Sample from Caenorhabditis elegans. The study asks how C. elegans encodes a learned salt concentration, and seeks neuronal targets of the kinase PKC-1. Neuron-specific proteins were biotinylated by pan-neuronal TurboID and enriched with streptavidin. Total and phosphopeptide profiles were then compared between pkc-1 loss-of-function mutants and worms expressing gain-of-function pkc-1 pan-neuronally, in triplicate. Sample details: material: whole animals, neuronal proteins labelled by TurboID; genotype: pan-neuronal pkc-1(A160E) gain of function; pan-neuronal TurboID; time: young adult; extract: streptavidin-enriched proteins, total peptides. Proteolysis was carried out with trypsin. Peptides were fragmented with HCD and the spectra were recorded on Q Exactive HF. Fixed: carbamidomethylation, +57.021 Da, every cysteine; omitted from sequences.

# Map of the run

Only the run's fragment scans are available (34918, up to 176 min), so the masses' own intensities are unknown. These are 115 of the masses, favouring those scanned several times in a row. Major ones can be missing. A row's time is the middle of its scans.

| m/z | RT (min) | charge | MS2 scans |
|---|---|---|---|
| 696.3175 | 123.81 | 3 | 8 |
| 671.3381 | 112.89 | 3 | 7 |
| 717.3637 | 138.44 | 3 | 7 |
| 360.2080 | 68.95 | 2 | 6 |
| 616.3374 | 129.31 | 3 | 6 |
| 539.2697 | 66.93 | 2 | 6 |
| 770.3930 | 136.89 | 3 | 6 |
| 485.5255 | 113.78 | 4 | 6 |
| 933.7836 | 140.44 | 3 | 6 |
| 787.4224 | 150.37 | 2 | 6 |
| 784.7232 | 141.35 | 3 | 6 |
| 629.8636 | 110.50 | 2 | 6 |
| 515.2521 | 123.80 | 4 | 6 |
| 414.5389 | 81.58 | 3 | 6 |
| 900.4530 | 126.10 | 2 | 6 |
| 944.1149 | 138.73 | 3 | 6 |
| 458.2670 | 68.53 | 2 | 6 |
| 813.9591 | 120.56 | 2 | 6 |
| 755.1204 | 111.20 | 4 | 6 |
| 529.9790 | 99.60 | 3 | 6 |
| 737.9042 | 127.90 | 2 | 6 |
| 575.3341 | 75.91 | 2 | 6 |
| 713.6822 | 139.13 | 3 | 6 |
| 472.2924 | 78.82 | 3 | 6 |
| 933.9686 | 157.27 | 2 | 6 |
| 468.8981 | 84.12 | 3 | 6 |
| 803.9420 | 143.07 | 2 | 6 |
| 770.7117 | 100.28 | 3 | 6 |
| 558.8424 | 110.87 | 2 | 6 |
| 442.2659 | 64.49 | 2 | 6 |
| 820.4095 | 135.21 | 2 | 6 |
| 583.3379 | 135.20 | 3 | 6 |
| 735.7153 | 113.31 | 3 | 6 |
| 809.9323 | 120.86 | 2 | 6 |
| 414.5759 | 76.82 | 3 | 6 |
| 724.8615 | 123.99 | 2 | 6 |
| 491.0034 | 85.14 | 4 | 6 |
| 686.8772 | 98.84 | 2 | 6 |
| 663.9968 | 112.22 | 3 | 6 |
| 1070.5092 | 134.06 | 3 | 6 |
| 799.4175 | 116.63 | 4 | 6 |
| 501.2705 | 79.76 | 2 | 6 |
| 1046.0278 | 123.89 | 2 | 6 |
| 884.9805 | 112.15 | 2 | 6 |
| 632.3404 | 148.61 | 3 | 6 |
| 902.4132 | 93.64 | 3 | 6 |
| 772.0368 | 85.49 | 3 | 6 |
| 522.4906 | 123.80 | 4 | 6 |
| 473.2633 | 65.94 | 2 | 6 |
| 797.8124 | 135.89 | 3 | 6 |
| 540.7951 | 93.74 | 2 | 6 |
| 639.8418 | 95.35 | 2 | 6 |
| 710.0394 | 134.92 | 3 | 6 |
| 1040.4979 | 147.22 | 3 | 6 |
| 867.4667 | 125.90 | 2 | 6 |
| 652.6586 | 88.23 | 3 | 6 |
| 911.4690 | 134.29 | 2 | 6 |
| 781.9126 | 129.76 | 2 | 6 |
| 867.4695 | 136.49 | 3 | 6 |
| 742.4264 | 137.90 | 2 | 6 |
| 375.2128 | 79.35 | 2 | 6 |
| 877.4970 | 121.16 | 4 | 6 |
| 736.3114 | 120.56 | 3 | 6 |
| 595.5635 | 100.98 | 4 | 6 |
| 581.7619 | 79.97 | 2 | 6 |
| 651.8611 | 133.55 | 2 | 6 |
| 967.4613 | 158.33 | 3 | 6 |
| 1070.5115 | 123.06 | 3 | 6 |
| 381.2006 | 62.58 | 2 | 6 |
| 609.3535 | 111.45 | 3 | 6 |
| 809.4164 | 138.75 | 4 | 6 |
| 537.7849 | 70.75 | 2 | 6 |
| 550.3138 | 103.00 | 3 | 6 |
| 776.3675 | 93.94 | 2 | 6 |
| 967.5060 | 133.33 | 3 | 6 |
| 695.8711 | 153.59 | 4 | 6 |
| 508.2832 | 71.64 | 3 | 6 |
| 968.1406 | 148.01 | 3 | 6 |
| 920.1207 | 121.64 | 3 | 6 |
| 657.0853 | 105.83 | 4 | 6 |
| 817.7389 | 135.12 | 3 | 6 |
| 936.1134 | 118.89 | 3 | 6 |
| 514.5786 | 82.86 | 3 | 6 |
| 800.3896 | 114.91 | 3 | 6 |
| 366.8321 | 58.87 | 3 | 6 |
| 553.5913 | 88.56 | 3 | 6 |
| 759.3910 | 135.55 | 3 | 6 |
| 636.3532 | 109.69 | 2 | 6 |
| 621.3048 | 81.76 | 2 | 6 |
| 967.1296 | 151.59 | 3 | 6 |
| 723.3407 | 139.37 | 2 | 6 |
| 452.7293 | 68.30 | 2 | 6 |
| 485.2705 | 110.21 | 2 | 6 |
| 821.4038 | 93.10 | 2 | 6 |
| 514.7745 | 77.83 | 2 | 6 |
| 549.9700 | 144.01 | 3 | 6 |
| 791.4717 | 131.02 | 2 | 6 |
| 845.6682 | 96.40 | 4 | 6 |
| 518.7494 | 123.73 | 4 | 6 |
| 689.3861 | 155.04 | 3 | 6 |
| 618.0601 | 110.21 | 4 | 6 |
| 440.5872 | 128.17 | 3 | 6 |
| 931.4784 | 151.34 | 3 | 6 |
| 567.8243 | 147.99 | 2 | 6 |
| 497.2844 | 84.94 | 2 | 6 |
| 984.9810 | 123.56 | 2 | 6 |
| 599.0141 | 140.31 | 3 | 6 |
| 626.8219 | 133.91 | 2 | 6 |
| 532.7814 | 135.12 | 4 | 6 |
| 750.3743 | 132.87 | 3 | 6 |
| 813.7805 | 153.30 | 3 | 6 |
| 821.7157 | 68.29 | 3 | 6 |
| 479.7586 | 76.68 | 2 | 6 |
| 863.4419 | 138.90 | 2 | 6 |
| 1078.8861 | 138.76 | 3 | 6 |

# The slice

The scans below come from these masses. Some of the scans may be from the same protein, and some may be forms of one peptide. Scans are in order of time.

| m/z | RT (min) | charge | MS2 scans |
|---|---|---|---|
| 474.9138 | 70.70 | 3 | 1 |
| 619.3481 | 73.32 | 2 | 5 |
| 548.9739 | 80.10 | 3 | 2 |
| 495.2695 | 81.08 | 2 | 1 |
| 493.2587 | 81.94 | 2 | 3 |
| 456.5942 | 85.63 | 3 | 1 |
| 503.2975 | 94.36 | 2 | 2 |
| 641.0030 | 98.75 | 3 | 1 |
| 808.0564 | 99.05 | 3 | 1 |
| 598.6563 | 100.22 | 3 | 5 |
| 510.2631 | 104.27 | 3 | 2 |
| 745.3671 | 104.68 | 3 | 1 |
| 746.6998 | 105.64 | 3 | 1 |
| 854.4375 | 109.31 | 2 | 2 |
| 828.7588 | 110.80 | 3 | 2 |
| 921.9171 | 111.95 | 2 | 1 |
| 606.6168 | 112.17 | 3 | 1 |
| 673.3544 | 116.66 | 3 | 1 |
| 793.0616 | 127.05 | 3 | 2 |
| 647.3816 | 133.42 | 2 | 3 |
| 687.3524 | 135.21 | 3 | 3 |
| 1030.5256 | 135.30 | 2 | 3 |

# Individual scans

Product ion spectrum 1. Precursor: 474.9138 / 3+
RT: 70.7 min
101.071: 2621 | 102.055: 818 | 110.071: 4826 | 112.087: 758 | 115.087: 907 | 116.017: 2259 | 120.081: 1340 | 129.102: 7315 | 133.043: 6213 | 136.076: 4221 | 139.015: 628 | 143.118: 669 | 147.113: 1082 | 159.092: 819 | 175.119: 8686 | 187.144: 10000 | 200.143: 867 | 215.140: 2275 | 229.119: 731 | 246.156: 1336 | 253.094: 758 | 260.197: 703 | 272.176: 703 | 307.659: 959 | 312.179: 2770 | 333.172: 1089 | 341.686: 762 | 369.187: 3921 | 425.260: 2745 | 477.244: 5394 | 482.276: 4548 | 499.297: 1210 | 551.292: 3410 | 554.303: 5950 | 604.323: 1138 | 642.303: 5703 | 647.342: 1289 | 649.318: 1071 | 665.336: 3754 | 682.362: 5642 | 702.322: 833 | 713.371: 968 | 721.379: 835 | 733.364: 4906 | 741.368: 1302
Ions assigned:
y1 +R: 175.119
y2 +H: 312.179
y3 +I: 425.260
y4 +E: 554.303
y5 +Q: 682.362
y5 2+: 341.686
b3 +RPD: 369.187
b4 +L: 482.276
b5 +C: 642.303
b6 +V: 741.368
y5-NH3: 665.336
y5-NH3 2+: 333.172
int DL: 229.119
immonium Q: 101.071
immonium E: 102.055
immonium H: 110.071
immonium R-NH3: 112.087
immonium C(cam): 133.043
Putative peptide: RPDLCVQEIHR
Confidence: 99%

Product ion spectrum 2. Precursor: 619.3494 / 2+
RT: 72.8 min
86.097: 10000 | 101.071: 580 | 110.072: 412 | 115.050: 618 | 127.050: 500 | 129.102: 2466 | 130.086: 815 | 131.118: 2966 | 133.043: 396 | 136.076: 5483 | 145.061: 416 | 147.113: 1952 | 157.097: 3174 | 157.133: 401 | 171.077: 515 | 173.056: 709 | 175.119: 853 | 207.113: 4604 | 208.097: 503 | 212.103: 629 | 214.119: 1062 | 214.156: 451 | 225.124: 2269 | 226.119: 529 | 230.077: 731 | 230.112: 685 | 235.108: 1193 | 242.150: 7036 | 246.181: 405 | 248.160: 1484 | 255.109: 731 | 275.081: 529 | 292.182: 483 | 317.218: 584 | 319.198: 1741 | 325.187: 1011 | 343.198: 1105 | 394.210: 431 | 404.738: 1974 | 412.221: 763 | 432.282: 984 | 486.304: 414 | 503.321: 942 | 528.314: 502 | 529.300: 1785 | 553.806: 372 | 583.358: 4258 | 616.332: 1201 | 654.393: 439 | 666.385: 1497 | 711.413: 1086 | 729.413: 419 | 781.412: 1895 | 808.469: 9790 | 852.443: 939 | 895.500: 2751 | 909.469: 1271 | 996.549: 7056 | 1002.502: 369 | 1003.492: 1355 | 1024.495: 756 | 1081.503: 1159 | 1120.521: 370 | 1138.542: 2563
Ions assigned:
y1 +R: 175.119
y4 +PTL: 486.304
y5 +P: 583.358
y6 +A: 654.393
y7 +G: 711.413
y8 +P: 808.469
y8 2+: 404.738
y9 +S: 895.500
y10 +T: 996.549
b2 +IQ: 242.150
b3 +T: 343.198
y11-H2O 2+: 553.806
b2-NH3: 225.124
b3-H2O: 325.187
b4-H2O: 412.221
a2: 214.156
int QT-H2O: 212.103
int PGA: 226.119
int QT: 230.112
immonium L/I: 86.097
immonium Q: 101.071
Putative peptide: IQTSPGAPPTLR
Confidence: 99%

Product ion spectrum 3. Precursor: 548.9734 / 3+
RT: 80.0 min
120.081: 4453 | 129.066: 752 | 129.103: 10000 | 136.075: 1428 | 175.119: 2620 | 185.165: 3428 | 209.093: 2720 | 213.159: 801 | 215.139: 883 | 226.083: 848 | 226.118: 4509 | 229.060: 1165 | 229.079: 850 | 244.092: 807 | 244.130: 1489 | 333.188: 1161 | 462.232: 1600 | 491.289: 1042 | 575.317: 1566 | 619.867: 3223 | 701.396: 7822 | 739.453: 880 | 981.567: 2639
Ions assigned:
y1 +R: 175.119
y3 +AS: 333.188
y4 +E: 462.232
y5 +L: 575.317
y9: 981.567
y9 2+: 491.289
y11 2+ +TR: 619.867
y12 2+ +Y: 701.396
b2 +DK: 244.130
b2-H2O: 226.118
int IV-CO: 185.165
int IV: 213.159
immonium Y: 136.075
Putative peptide: DKYTRPPIVLEASR
Confidence: 99%

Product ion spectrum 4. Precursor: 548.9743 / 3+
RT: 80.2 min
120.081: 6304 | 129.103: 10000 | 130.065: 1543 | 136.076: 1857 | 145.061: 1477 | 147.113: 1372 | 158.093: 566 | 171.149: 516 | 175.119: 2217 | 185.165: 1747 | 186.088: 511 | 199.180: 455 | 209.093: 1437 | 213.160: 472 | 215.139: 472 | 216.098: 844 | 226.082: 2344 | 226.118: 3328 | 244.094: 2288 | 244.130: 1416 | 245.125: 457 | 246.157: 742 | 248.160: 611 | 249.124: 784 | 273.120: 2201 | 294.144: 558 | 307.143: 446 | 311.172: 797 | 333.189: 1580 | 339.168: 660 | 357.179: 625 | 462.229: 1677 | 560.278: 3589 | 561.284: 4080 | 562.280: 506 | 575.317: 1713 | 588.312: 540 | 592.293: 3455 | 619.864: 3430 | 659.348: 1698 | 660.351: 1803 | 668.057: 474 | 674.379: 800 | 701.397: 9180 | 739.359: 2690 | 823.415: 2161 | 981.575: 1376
The same precursor as scan 3 and at about the same time. The peaks in common include that scan's b2, y1, y3, y4, y5, y9, y11 2+ and y12 2+.
Ions assigned:
y1 +R: 175.119
y3 +AS: 333.189
y4 +E: 462.229
y5 +L: 575.317
y6 +V: 674.379
y9 +PPI: 981.575
y11 2+ +TR: 619.864
y12 2+ +Y: 701.397
b2 +DK: 244.130
y1-NH3: 158.093
y2-NH3: 245.125
b2-H2O: 226.118
immonium Y: 136.076
Putative peptide: DKYTRPPIVLEASR
Confidence: 99%

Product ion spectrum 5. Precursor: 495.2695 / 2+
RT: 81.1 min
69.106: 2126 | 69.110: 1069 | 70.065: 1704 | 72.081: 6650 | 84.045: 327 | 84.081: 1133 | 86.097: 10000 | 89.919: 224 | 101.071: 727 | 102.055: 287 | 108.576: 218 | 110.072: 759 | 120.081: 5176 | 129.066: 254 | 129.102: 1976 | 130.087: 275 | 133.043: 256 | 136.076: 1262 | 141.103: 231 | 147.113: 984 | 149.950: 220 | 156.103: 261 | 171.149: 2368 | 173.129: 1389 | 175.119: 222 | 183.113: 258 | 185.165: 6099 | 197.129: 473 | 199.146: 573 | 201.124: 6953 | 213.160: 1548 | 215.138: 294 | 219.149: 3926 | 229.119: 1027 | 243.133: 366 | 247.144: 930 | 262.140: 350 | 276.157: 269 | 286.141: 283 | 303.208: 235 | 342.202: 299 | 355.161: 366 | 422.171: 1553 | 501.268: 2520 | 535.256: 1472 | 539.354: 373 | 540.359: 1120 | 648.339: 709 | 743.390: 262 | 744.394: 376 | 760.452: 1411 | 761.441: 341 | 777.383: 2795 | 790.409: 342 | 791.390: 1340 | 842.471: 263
Ions assigned:
y1 +K: 147.113
y2 +D: 262.140
y3 +C: 422.171
y4 +I: 535.256
y5 +I: 648.339
y6 +E: 777.383
b2 +LV: 213.160
b3 +E: 342.202
y1-H2O: 129.102
y1-NH3: 130.087
a2: 185.165
int VE-CO: 201.124
int EI-CO: 215.138
int VE: 229.119
int EI: 243.133
immonium V: 72.081
immonium E-H2O: 84.045
immonium K-NH3: 84.081
immonium L/I: 86.097
immonium E: 102.055
immonium C(cam): 133.043
Putative peptide: LVEIICDK
Confidence: 99%

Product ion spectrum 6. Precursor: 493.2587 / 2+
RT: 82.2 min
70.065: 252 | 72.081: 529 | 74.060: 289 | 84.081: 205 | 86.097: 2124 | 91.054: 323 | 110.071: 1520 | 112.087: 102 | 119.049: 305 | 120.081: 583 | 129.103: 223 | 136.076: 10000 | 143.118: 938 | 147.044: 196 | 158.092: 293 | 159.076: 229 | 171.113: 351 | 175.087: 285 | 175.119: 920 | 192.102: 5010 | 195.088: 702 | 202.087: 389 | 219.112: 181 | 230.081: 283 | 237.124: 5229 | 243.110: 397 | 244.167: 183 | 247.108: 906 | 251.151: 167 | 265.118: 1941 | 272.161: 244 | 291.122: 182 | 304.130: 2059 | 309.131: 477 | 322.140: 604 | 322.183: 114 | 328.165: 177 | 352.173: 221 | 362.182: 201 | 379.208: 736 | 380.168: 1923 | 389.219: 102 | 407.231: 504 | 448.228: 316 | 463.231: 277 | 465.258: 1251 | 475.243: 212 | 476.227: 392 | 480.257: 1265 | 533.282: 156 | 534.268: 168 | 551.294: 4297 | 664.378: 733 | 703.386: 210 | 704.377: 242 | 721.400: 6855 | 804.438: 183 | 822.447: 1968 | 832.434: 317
Ions assigned:
y1 +R: 175.119
y3 +GF: 379.208
y4 +T: 480.257
y5 +A: 551.294
y6 +I: 664.378
y7 +G: 721.400
y8 +T: 822.447
b2 +YT: 265.118
b3 +G: 322.140
y1-NH3: 158.092
y3-NH3: 362.182
y4-NH3: 463.231
y5-H2O: 533.282
y5-NH3: 534.268
y7-H2O: 703.386
y7-NH3: 704.377
y8-H2O: 804.438
b2-H2O: 247.108
b3-H2O: 304.130
a2: 237.124
int GI-CO: 143.118
int TG: 159.076
int GI: 171.113
int TGI: 272.161
immonium T: 74.060
immonium L/I: 86.097
immonium R-NH3: 112.087
immonium F: 120.081
immonium Y: 136.076
Putative peptide: YTGIATGFR
Confidence: 99%

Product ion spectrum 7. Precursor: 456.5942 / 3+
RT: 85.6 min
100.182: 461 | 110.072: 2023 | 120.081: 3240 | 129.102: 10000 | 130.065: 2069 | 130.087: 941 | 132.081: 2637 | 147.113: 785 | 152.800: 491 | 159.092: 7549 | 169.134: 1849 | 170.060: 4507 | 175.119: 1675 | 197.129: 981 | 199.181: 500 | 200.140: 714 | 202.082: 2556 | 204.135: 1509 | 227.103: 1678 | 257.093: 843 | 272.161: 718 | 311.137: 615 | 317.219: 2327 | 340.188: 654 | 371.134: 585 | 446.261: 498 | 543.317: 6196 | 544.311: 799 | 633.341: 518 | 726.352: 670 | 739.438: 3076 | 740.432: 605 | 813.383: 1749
Ions assigned:
y1 +K: 147.113
y2 +G: 204.135
y3 +L: 317.219
y4 +E: 446.261
y5 +P: 543.317
y5 2+: 272.161
y7 +PV: 739.438
y1-H2O: 129.102
y1-NH3: 130.087
b3-NH3: 371.134
int PEL: 340.188
immonium W: 159.092
Putative peptide: WSNIKPVPELGK
Confidence: 99%

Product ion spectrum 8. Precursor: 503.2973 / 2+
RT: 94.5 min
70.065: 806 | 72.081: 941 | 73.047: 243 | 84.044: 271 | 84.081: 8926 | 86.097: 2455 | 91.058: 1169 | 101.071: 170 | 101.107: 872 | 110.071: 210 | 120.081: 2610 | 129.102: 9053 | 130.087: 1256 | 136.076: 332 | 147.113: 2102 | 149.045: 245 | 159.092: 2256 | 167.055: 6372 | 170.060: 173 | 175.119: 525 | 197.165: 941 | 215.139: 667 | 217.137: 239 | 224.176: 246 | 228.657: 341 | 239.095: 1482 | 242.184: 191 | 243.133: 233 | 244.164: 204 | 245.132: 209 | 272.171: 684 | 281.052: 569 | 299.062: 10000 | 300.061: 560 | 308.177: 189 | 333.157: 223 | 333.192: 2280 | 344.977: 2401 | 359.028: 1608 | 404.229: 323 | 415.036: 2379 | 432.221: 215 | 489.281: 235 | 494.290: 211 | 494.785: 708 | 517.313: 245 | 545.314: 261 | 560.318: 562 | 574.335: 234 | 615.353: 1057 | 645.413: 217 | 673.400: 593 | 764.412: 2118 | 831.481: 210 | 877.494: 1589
Ions assigned:
y1 +K: 147.113
y2 +W: 333.192
y4 +GV: 489.281
y5 +A: 560.318
y7 +GF: 764.412
y8 +L: 877.494
b2 +KL: 242.184
b5 +GFA: 517.313
b6 +G: 574.335
b7 +V: 673.400
y1-H2O: 129.102
y1-NH3: 130.087
b2-H2O: 224.176
a1: 101.107
a7: 645.413
precursor-H2O 2+: 494.290
precursor-NH3 2+: 494.785
int GFAG: 333.157
immonium V: 72.081
immonium K-NH3: 84.081
immonium L/I: 86.097
immonium F: 120.081
immonium W: 159.092
Putative peptide: KLGFAGVWK
Confidence: 99%

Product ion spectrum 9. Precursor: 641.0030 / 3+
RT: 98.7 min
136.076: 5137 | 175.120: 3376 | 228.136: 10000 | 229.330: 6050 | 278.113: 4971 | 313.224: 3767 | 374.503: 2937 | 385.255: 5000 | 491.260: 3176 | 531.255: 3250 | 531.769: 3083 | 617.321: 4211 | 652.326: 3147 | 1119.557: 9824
Ions assigned:
y1 +R: 175.120
y9 2+: 531.769
y10 +G: 1119.557
b3 +LGG: 228.136
int NY: 278.113
immonium Y: 136.076
Putative peptide: LGGLNYAIGSEAFNKPNR
Confidence: 60%
Not ruled out: other, 40%

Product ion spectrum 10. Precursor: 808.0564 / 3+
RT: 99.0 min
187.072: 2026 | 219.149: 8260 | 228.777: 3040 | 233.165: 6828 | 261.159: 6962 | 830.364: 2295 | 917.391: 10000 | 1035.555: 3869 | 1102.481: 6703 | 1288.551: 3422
Ions assigned:
y6: 830.364
y7 +S: 917.391
y9 +GQ: 1102.481
y11 +GE: 1288.551
b2 +FI: 261.159
b9: 1035.555
a2: 233.165
int GE: 187.072
Putative peptide: FIVKPYGTEVGEGQSANFYCR
Confidence: 90%

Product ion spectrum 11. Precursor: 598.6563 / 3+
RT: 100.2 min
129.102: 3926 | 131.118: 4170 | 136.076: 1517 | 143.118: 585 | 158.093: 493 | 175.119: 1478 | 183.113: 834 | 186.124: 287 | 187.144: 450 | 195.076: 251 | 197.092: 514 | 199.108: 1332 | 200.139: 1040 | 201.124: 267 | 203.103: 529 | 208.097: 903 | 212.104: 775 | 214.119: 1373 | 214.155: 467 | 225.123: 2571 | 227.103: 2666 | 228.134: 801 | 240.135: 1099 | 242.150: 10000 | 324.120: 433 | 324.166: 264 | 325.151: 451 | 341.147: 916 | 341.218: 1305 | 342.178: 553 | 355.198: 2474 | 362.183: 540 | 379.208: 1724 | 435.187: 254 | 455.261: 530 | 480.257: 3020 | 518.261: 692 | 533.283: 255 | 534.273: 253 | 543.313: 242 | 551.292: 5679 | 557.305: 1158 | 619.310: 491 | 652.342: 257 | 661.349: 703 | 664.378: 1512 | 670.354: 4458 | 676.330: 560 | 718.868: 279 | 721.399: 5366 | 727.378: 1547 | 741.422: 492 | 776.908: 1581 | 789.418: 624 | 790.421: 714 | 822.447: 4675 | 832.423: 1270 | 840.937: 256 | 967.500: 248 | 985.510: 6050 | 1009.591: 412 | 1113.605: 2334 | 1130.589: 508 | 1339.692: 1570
Compared with scan 6, the neutral mass is about 808.44 Da heavier. Recurring here: that scan's y1, y3, y4, y5, y6, y7 and y8. Shifted by that mass: scan 6's b3 to 1130.589 (b10 here).
Ions assigned:
y1 +R: 175.119
y3 +GF: 379.208
y4 +T: 480.257
y5 +A: 551.292
y6 +I: 664.378
y7 +G: 721.399
y8 +T: 822.447
y9 +Y: 985.510
y10 +K: 1113.605
y10 2+: 557.305
y12 +PE: 1339.692
y12 2+: 670.354
y13 2+ +N: 727.378
y14 2+ +V: 776.908
y15 2+ +Q: 840.937
b2 +IQ: 242.150
b3 +V: 341.218
b4 +N: 455.261
b10: 1130.589
y1-NH3: 158.093
y3-NH3: 362.183
y5-H2O: 533.283
y9-H2O: 967.500
y12-H2O 2+: 661.349
y13-NH3 2+: 718.868
y15-NH3 2+: 832.423
b2-NH3: 225.123
a2: 214.155
int VN-CO: 186.124
int PE-CO: 199.108
int QV-CO: 200.139
int NP: 212.104
int VN: 214.119
int PE: 227.103
int QV: 228.134
int NPE: 341.147
int QVN: 342.178
int PEK: 355.198
int PEKY: 518.261
int PEKYT: 619.310
int PEKYTG: 676.330
immonium Y: 136.076
Putative peptide: IQVNPEKYTGIATGFR
Confidence: 99%

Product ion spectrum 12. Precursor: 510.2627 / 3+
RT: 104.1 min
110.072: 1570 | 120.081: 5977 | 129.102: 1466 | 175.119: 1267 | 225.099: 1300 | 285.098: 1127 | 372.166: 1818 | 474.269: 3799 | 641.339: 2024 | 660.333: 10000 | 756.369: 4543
Ions assigned:
y1 +R: 175.119
y4 +DAI: 474.269
y6 +GE: 660.333
b2 +SH: 225.099
b3 +F: 372.166
b6 +VGL: 641.339
b7 +D: 756.369
immonium H: 110.072
immonium F: 120.081
Putative peptide: SHFVGLDIGEDAIR
Confidence: 99%

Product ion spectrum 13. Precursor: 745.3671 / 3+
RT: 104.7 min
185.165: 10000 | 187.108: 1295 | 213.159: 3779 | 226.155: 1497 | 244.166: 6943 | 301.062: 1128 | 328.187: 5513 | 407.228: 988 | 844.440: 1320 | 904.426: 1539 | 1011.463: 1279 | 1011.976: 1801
Ions assigned:
y2 +PK: 244.166
y3 +Y: 407.228
y17 2+: 904.426
y19 2+ +DV: 1011.463
b2 +VL: 213.159
b3 +D: 328.187
y2-H2O: 226.155
a2: 185.165
Putative peptide: VLDVGCGGGFHSSLLAEQYPK
Confidence: 90%

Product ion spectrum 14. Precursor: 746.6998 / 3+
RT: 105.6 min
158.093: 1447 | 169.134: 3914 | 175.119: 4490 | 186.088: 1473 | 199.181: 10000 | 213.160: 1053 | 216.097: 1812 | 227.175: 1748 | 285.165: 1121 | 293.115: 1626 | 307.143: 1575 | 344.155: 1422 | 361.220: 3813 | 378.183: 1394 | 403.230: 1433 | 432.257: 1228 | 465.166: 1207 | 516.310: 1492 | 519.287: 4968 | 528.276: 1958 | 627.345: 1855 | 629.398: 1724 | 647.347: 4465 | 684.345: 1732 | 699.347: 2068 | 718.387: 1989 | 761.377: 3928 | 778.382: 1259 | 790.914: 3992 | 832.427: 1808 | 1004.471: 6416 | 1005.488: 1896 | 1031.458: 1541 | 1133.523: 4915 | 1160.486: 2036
Ions assigned:
y1 +R: 175.119
y3 +SV: 361.220
y4 +A: 432.257
y5 +S: 519.287
y6 +Q: 647.347
y7 +A: 718.387
y8 +N: 832.427
y10 +GD: 1004.471
y11 +E: 1133.523
b2 +TN: 216.097
b3 +Q: 344.155
b5 +AI: 528.276
b6 +V: 627.345
y1-NH3: 158.093
int NA: 186.088
int IV: 213.160
int YE: 293.115
Putative peptide: TNQAIVIAMYEGDNAQSASVR
Confidence: 99%

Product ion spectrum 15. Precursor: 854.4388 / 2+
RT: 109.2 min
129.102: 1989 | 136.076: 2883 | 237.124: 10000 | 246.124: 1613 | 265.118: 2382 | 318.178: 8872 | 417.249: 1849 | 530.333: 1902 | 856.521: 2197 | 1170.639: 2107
Ions assigned:
y3 +GNK: 318.178
y4 +V: 417.249
y5 +L: 530.333
y8 +QVV: 856.521
y11 +ENA: 1170.639
b2 +TY: 265.118
y1-H2O: 129.102
a2: 237.124
immonium Y: 136.076
Putative peptide: TYSWENAQVVLVGNK
Confidence: 90%

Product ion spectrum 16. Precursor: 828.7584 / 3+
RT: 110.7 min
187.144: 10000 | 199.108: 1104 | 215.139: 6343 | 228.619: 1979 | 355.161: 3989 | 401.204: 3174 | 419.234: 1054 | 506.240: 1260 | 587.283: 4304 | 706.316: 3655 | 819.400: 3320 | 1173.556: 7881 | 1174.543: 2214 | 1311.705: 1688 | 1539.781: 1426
Ions assigned:
y5: 506.240
y7 +AE: 706.316
y8 +L: 819.400
y11 +PEQ: 1173.556
y11 2+: 587.283
y15: 1539.781
b2 +TL: 215.139
b4 +AD: 401.204
b13: 1311.705
a2: 187.144
int PEQ: 355.161
Putative peptide: TLADISSEKGPVLPEQLAEAAGCK
Confidence: 90%

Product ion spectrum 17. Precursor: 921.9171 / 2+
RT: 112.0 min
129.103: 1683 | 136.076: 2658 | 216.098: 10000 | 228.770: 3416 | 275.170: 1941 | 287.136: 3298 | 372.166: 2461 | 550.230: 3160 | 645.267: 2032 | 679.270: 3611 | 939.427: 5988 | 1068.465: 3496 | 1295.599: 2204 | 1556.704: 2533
Ions assigned:
y3 +AGK: 275.170
y5 +CD: 550.230
y6 +E: 679.270
y8 +FI: 939.427
y9 +E: 1068.465
y11 +NL: 1295.599
y13 +FN: 1556.704
b3 +SGA: 216.098
b4 +A: 287.136
y1-H2O: 129.103
b7-NH3: 645.267
Putative peptide: SGAAFNNLEFIECDAGK
Confidence: 99%

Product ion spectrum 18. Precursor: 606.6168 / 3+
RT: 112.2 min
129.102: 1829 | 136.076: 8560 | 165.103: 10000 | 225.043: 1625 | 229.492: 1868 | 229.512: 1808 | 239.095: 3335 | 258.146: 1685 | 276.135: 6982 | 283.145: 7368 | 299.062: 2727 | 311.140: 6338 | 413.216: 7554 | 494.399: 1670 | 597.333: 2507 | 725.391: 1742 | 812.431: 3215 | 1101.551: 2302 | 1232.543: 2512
Ions assigned:
y3 +HEK: 413.216
y5 +AL: 597.333
y6 +Q: 725.391
y7 +S: 812.431
y10 +GTM: 1101.551
b2 +FQ: 276.135
y1-H2O: 129.102
y2-H2O: 258.146
int YF-CO: 283.145
int YF: 311.140
immonium Y: 136.076
Putative peptide: FQYFMGTMSQALHEK
Confidence: 90%

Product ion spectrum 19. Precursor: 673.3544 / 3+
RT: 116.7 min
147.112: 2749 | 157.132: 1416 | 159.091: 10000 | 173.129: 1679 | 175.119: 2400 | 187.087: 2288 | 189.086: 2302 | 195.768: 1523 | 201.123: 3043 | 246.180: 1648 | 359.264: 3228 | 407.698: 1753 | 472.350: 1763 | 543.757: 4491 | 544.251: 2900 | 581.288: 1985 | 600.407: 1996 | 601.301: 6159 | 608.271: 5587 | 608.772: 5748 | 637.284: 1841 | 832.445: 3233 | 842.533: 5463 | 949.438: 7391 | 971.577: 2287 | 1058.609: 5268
Ions assigned:
y1 +K: 147.112
y2 +V: 246.180
y3 +L: 359.264
y4 +L: 472.350
y5 +Q: 600.407
y7 +EI: 842.533
y8 +E: 971.577
y9 +S: 1058.609
immonium W: 159.091
Putative peptide: QADKETWTSEEIQLLVK
Confidence: 99%

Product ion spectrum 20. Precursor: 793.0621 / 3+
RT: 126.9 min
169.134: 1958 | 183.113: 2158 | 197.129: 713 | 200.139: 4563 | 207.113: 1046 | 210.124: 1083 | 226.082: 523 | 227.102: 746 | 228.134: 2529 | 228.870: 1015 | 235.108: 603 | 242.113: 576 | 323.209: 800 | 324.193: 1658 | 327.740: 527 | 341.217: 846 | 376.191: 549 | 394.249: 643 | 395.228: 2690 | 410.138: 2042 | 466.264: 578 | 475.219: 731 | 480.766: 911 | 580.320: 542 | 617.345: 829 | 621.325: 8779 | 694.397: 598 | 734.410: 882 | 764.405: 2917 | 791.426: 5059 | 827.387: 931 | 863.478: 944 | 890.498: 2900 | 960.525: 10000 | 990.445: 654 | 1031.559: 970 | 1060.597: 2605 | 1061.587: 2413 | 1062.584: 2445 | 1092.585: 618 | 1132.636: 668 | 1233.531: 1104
Ions assigned:
y3 +NSR: 376.191
y5 +QL: 617.345
y6 +F: 764.405
y7 +V: 863.478
y8 +P: 960.525
y8 2+: 480.766
y9 +A: 1031.559
b7: 827.387
b8 +Y: 990.445
b10 +NE: 1233.531
b2-H2O: 183.113
Putative peptide: SINHNNFYNELAPVFQLNSR
Confidence: 90%

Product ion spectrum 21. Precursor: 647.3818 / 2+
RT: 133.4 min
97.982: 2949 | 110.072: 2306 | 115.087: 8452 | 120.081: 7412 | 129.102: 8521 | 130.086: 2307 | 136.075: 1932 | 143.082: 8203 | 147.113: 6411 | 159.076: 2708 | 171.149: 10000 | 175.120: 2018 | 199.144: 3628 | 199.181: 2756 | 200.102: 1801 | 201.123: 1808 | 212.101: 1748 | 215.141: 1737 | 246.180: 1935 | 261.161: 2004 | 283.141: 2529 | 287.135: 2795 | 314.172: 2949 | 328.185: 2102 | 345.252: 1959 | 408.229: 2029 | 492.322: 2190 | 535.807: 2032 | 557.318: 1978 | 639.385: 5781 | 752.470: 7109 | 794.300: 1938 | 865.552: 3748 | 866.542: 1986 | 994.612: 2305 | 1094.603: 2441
Ions assigned:
y1 +K: 147.113
y2 +V: 246.180
y3 +V: 345.252
y4 +F: 492.322
y5 +F: 639.385
y6 +L: 752.470
y7 +L: 865.552
b2 +AA: 143.082
b3 +G: 200.102
y1-H2O: 129.102
y1-NH3: 130.086
b4-H2O: 283.141
a2: 115.087
int GT: 159.076
int VV-CO: 171.149
int VV: 199.144
int LF: 261.161
int GTQ: 287.135
int LFF: 408.229
immonium F: 120.081
Putative peptide: AAGTQLLFFVVK
Confidence: 99%

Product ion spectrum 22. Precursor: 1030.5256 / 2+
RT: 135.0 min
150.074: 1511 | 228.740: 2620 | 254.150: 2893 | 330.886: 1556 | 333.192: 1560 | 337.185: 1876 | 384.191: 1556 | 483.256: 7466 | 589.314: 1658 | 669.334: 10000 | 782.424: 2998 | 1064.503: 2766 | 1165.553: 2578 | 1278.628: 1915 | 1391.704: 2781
Ions assigned:
y11: 1278.628
y12 +L: 1391.704
b6: 669.334
b7 +L: 782.424
Putative peptide: NPTPMKLSTMIQLEEAEK
Confidence: 60%
Not ruled out: other, 40%

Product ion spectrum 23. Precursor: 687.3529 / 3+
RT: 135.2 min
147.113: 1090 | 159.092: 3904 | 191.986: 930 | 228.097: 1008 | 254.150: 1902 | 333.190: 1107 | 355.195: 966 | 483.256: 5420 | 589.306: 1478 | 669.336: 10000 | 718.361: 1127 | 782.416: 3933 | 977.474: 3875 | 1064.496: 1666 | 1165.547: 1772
Ions assigned:
y1 +K: 147.113
y6: 718.361
b6: 669.336
b7 +L: 782.416
Putative peptide: NPTPMKLSTMIQLEEAEK
Confidence: 60%
Not ruled out: other, 40%

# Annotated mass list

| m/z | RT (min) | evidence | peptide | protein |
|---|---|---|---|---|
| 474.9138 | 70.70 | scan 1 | RPDLCVQEIHR | rips-1 |
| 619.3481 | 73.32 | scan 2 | IQTSPGAPPTLR | F01G4.6 |
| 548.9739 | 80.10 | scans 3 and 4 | DKYTRPPIVLEASR | unc-22 |
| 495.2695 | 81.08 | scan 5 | LVEIICDK | rab-3 |
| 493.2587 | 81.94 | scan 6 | YTGIATGFR | F01G4.6 |
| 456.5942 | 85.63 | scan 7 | WSNIKPVPELGK | dnj-11 |
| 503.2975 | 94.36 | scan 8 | KLGFAGVWK | F01G4.6 |
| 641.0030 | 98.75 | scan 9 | LGGLNYAIGSEAFNKPNR (uncertain) | ppw-1, if the peptide is right |
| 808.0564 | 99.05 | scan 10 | FIVKPYGTEVGEGQSANFYCR | unc-22 |
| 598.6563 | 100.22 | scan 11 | IQVNPEKYTGIATGFR | F01G4.6 |
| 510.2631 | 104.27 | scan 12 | SHFVGLDIGEDAIR | rips-1 |
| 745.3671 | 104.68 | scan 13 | VLDVGCGGGFHSSLLAEQYPK | rips-1 |
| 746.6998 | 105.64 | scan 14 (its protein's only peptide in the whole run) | TNQAIVIAMYEGDNAQSASVR | pfn-2 (rests on one peptide) |
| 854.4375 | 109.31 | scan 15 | TYSWENAQVVLVGNK | rab-3 |
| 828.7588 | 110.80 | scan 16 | TLADISSEKGPVLPEQLAEAAGCK | rips-1 |
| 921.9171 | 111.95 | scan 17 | SGAAFNNLEFIECDAGK | rips-1 |
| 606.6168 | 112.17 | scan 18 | FQYFMGTMSQALHEK | rips-1 |
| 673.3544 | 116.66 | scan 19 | QADKETWTSEEIQLLVK | dnj-11 |
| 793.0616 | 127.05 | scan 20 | SINHNNFYNELAPVFQLNSR | dnj-11 |
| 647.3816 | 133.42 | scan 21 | AAGTQLLFFVVK | ppw-1 |
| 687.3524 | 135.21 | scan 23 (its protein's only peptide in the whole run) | NPTPMKLSTMIQLEEAEK (uncertain) | gon-4, if the peptide is right (rests on one peptide) |
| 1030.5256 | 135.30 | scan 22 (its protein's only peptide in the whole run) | NPTPMKLSTMIQLEEAEK (uncertain) | gon-4, if the peptide is right (rests on one peptide) |

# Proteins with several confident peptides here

- Scans 1, 12, 13, 16, 17 and 18: 6 peptides of Methyltransferase domain-containing protein (rips-1, O01593). These scans cover residues 39-62, 140-154, 179-213, 222-238 and 261-271 of its 365 residues.
- Scans 2, 6, 8 and 11: 4 peptides of Phosphate carrier protein, mitochondrial (F01G4.6, P40614). These scans cover residues 71-86, 168-179 and 283-291 of its 340 residues.
- Scans 3, 4 and 10: 2 peptides of Twitchin (unc-22, Q23551). These scans cover residues 372-385 and 6587-6607 of its 7158 residues.
- Scans 5 and 15: 2 peptides of Ras-related protein Rab-3 (rab-3, Q94986). These scans cover residues 122-136 and 179-186 of its 219 residues.
- Scans 7, 19 and 20: 3 peptides of DnaJ homolog subfamily C member 2 (dnj-11, Q94216). These scans cover residues 182-213 and 450-466 of its 589 residues.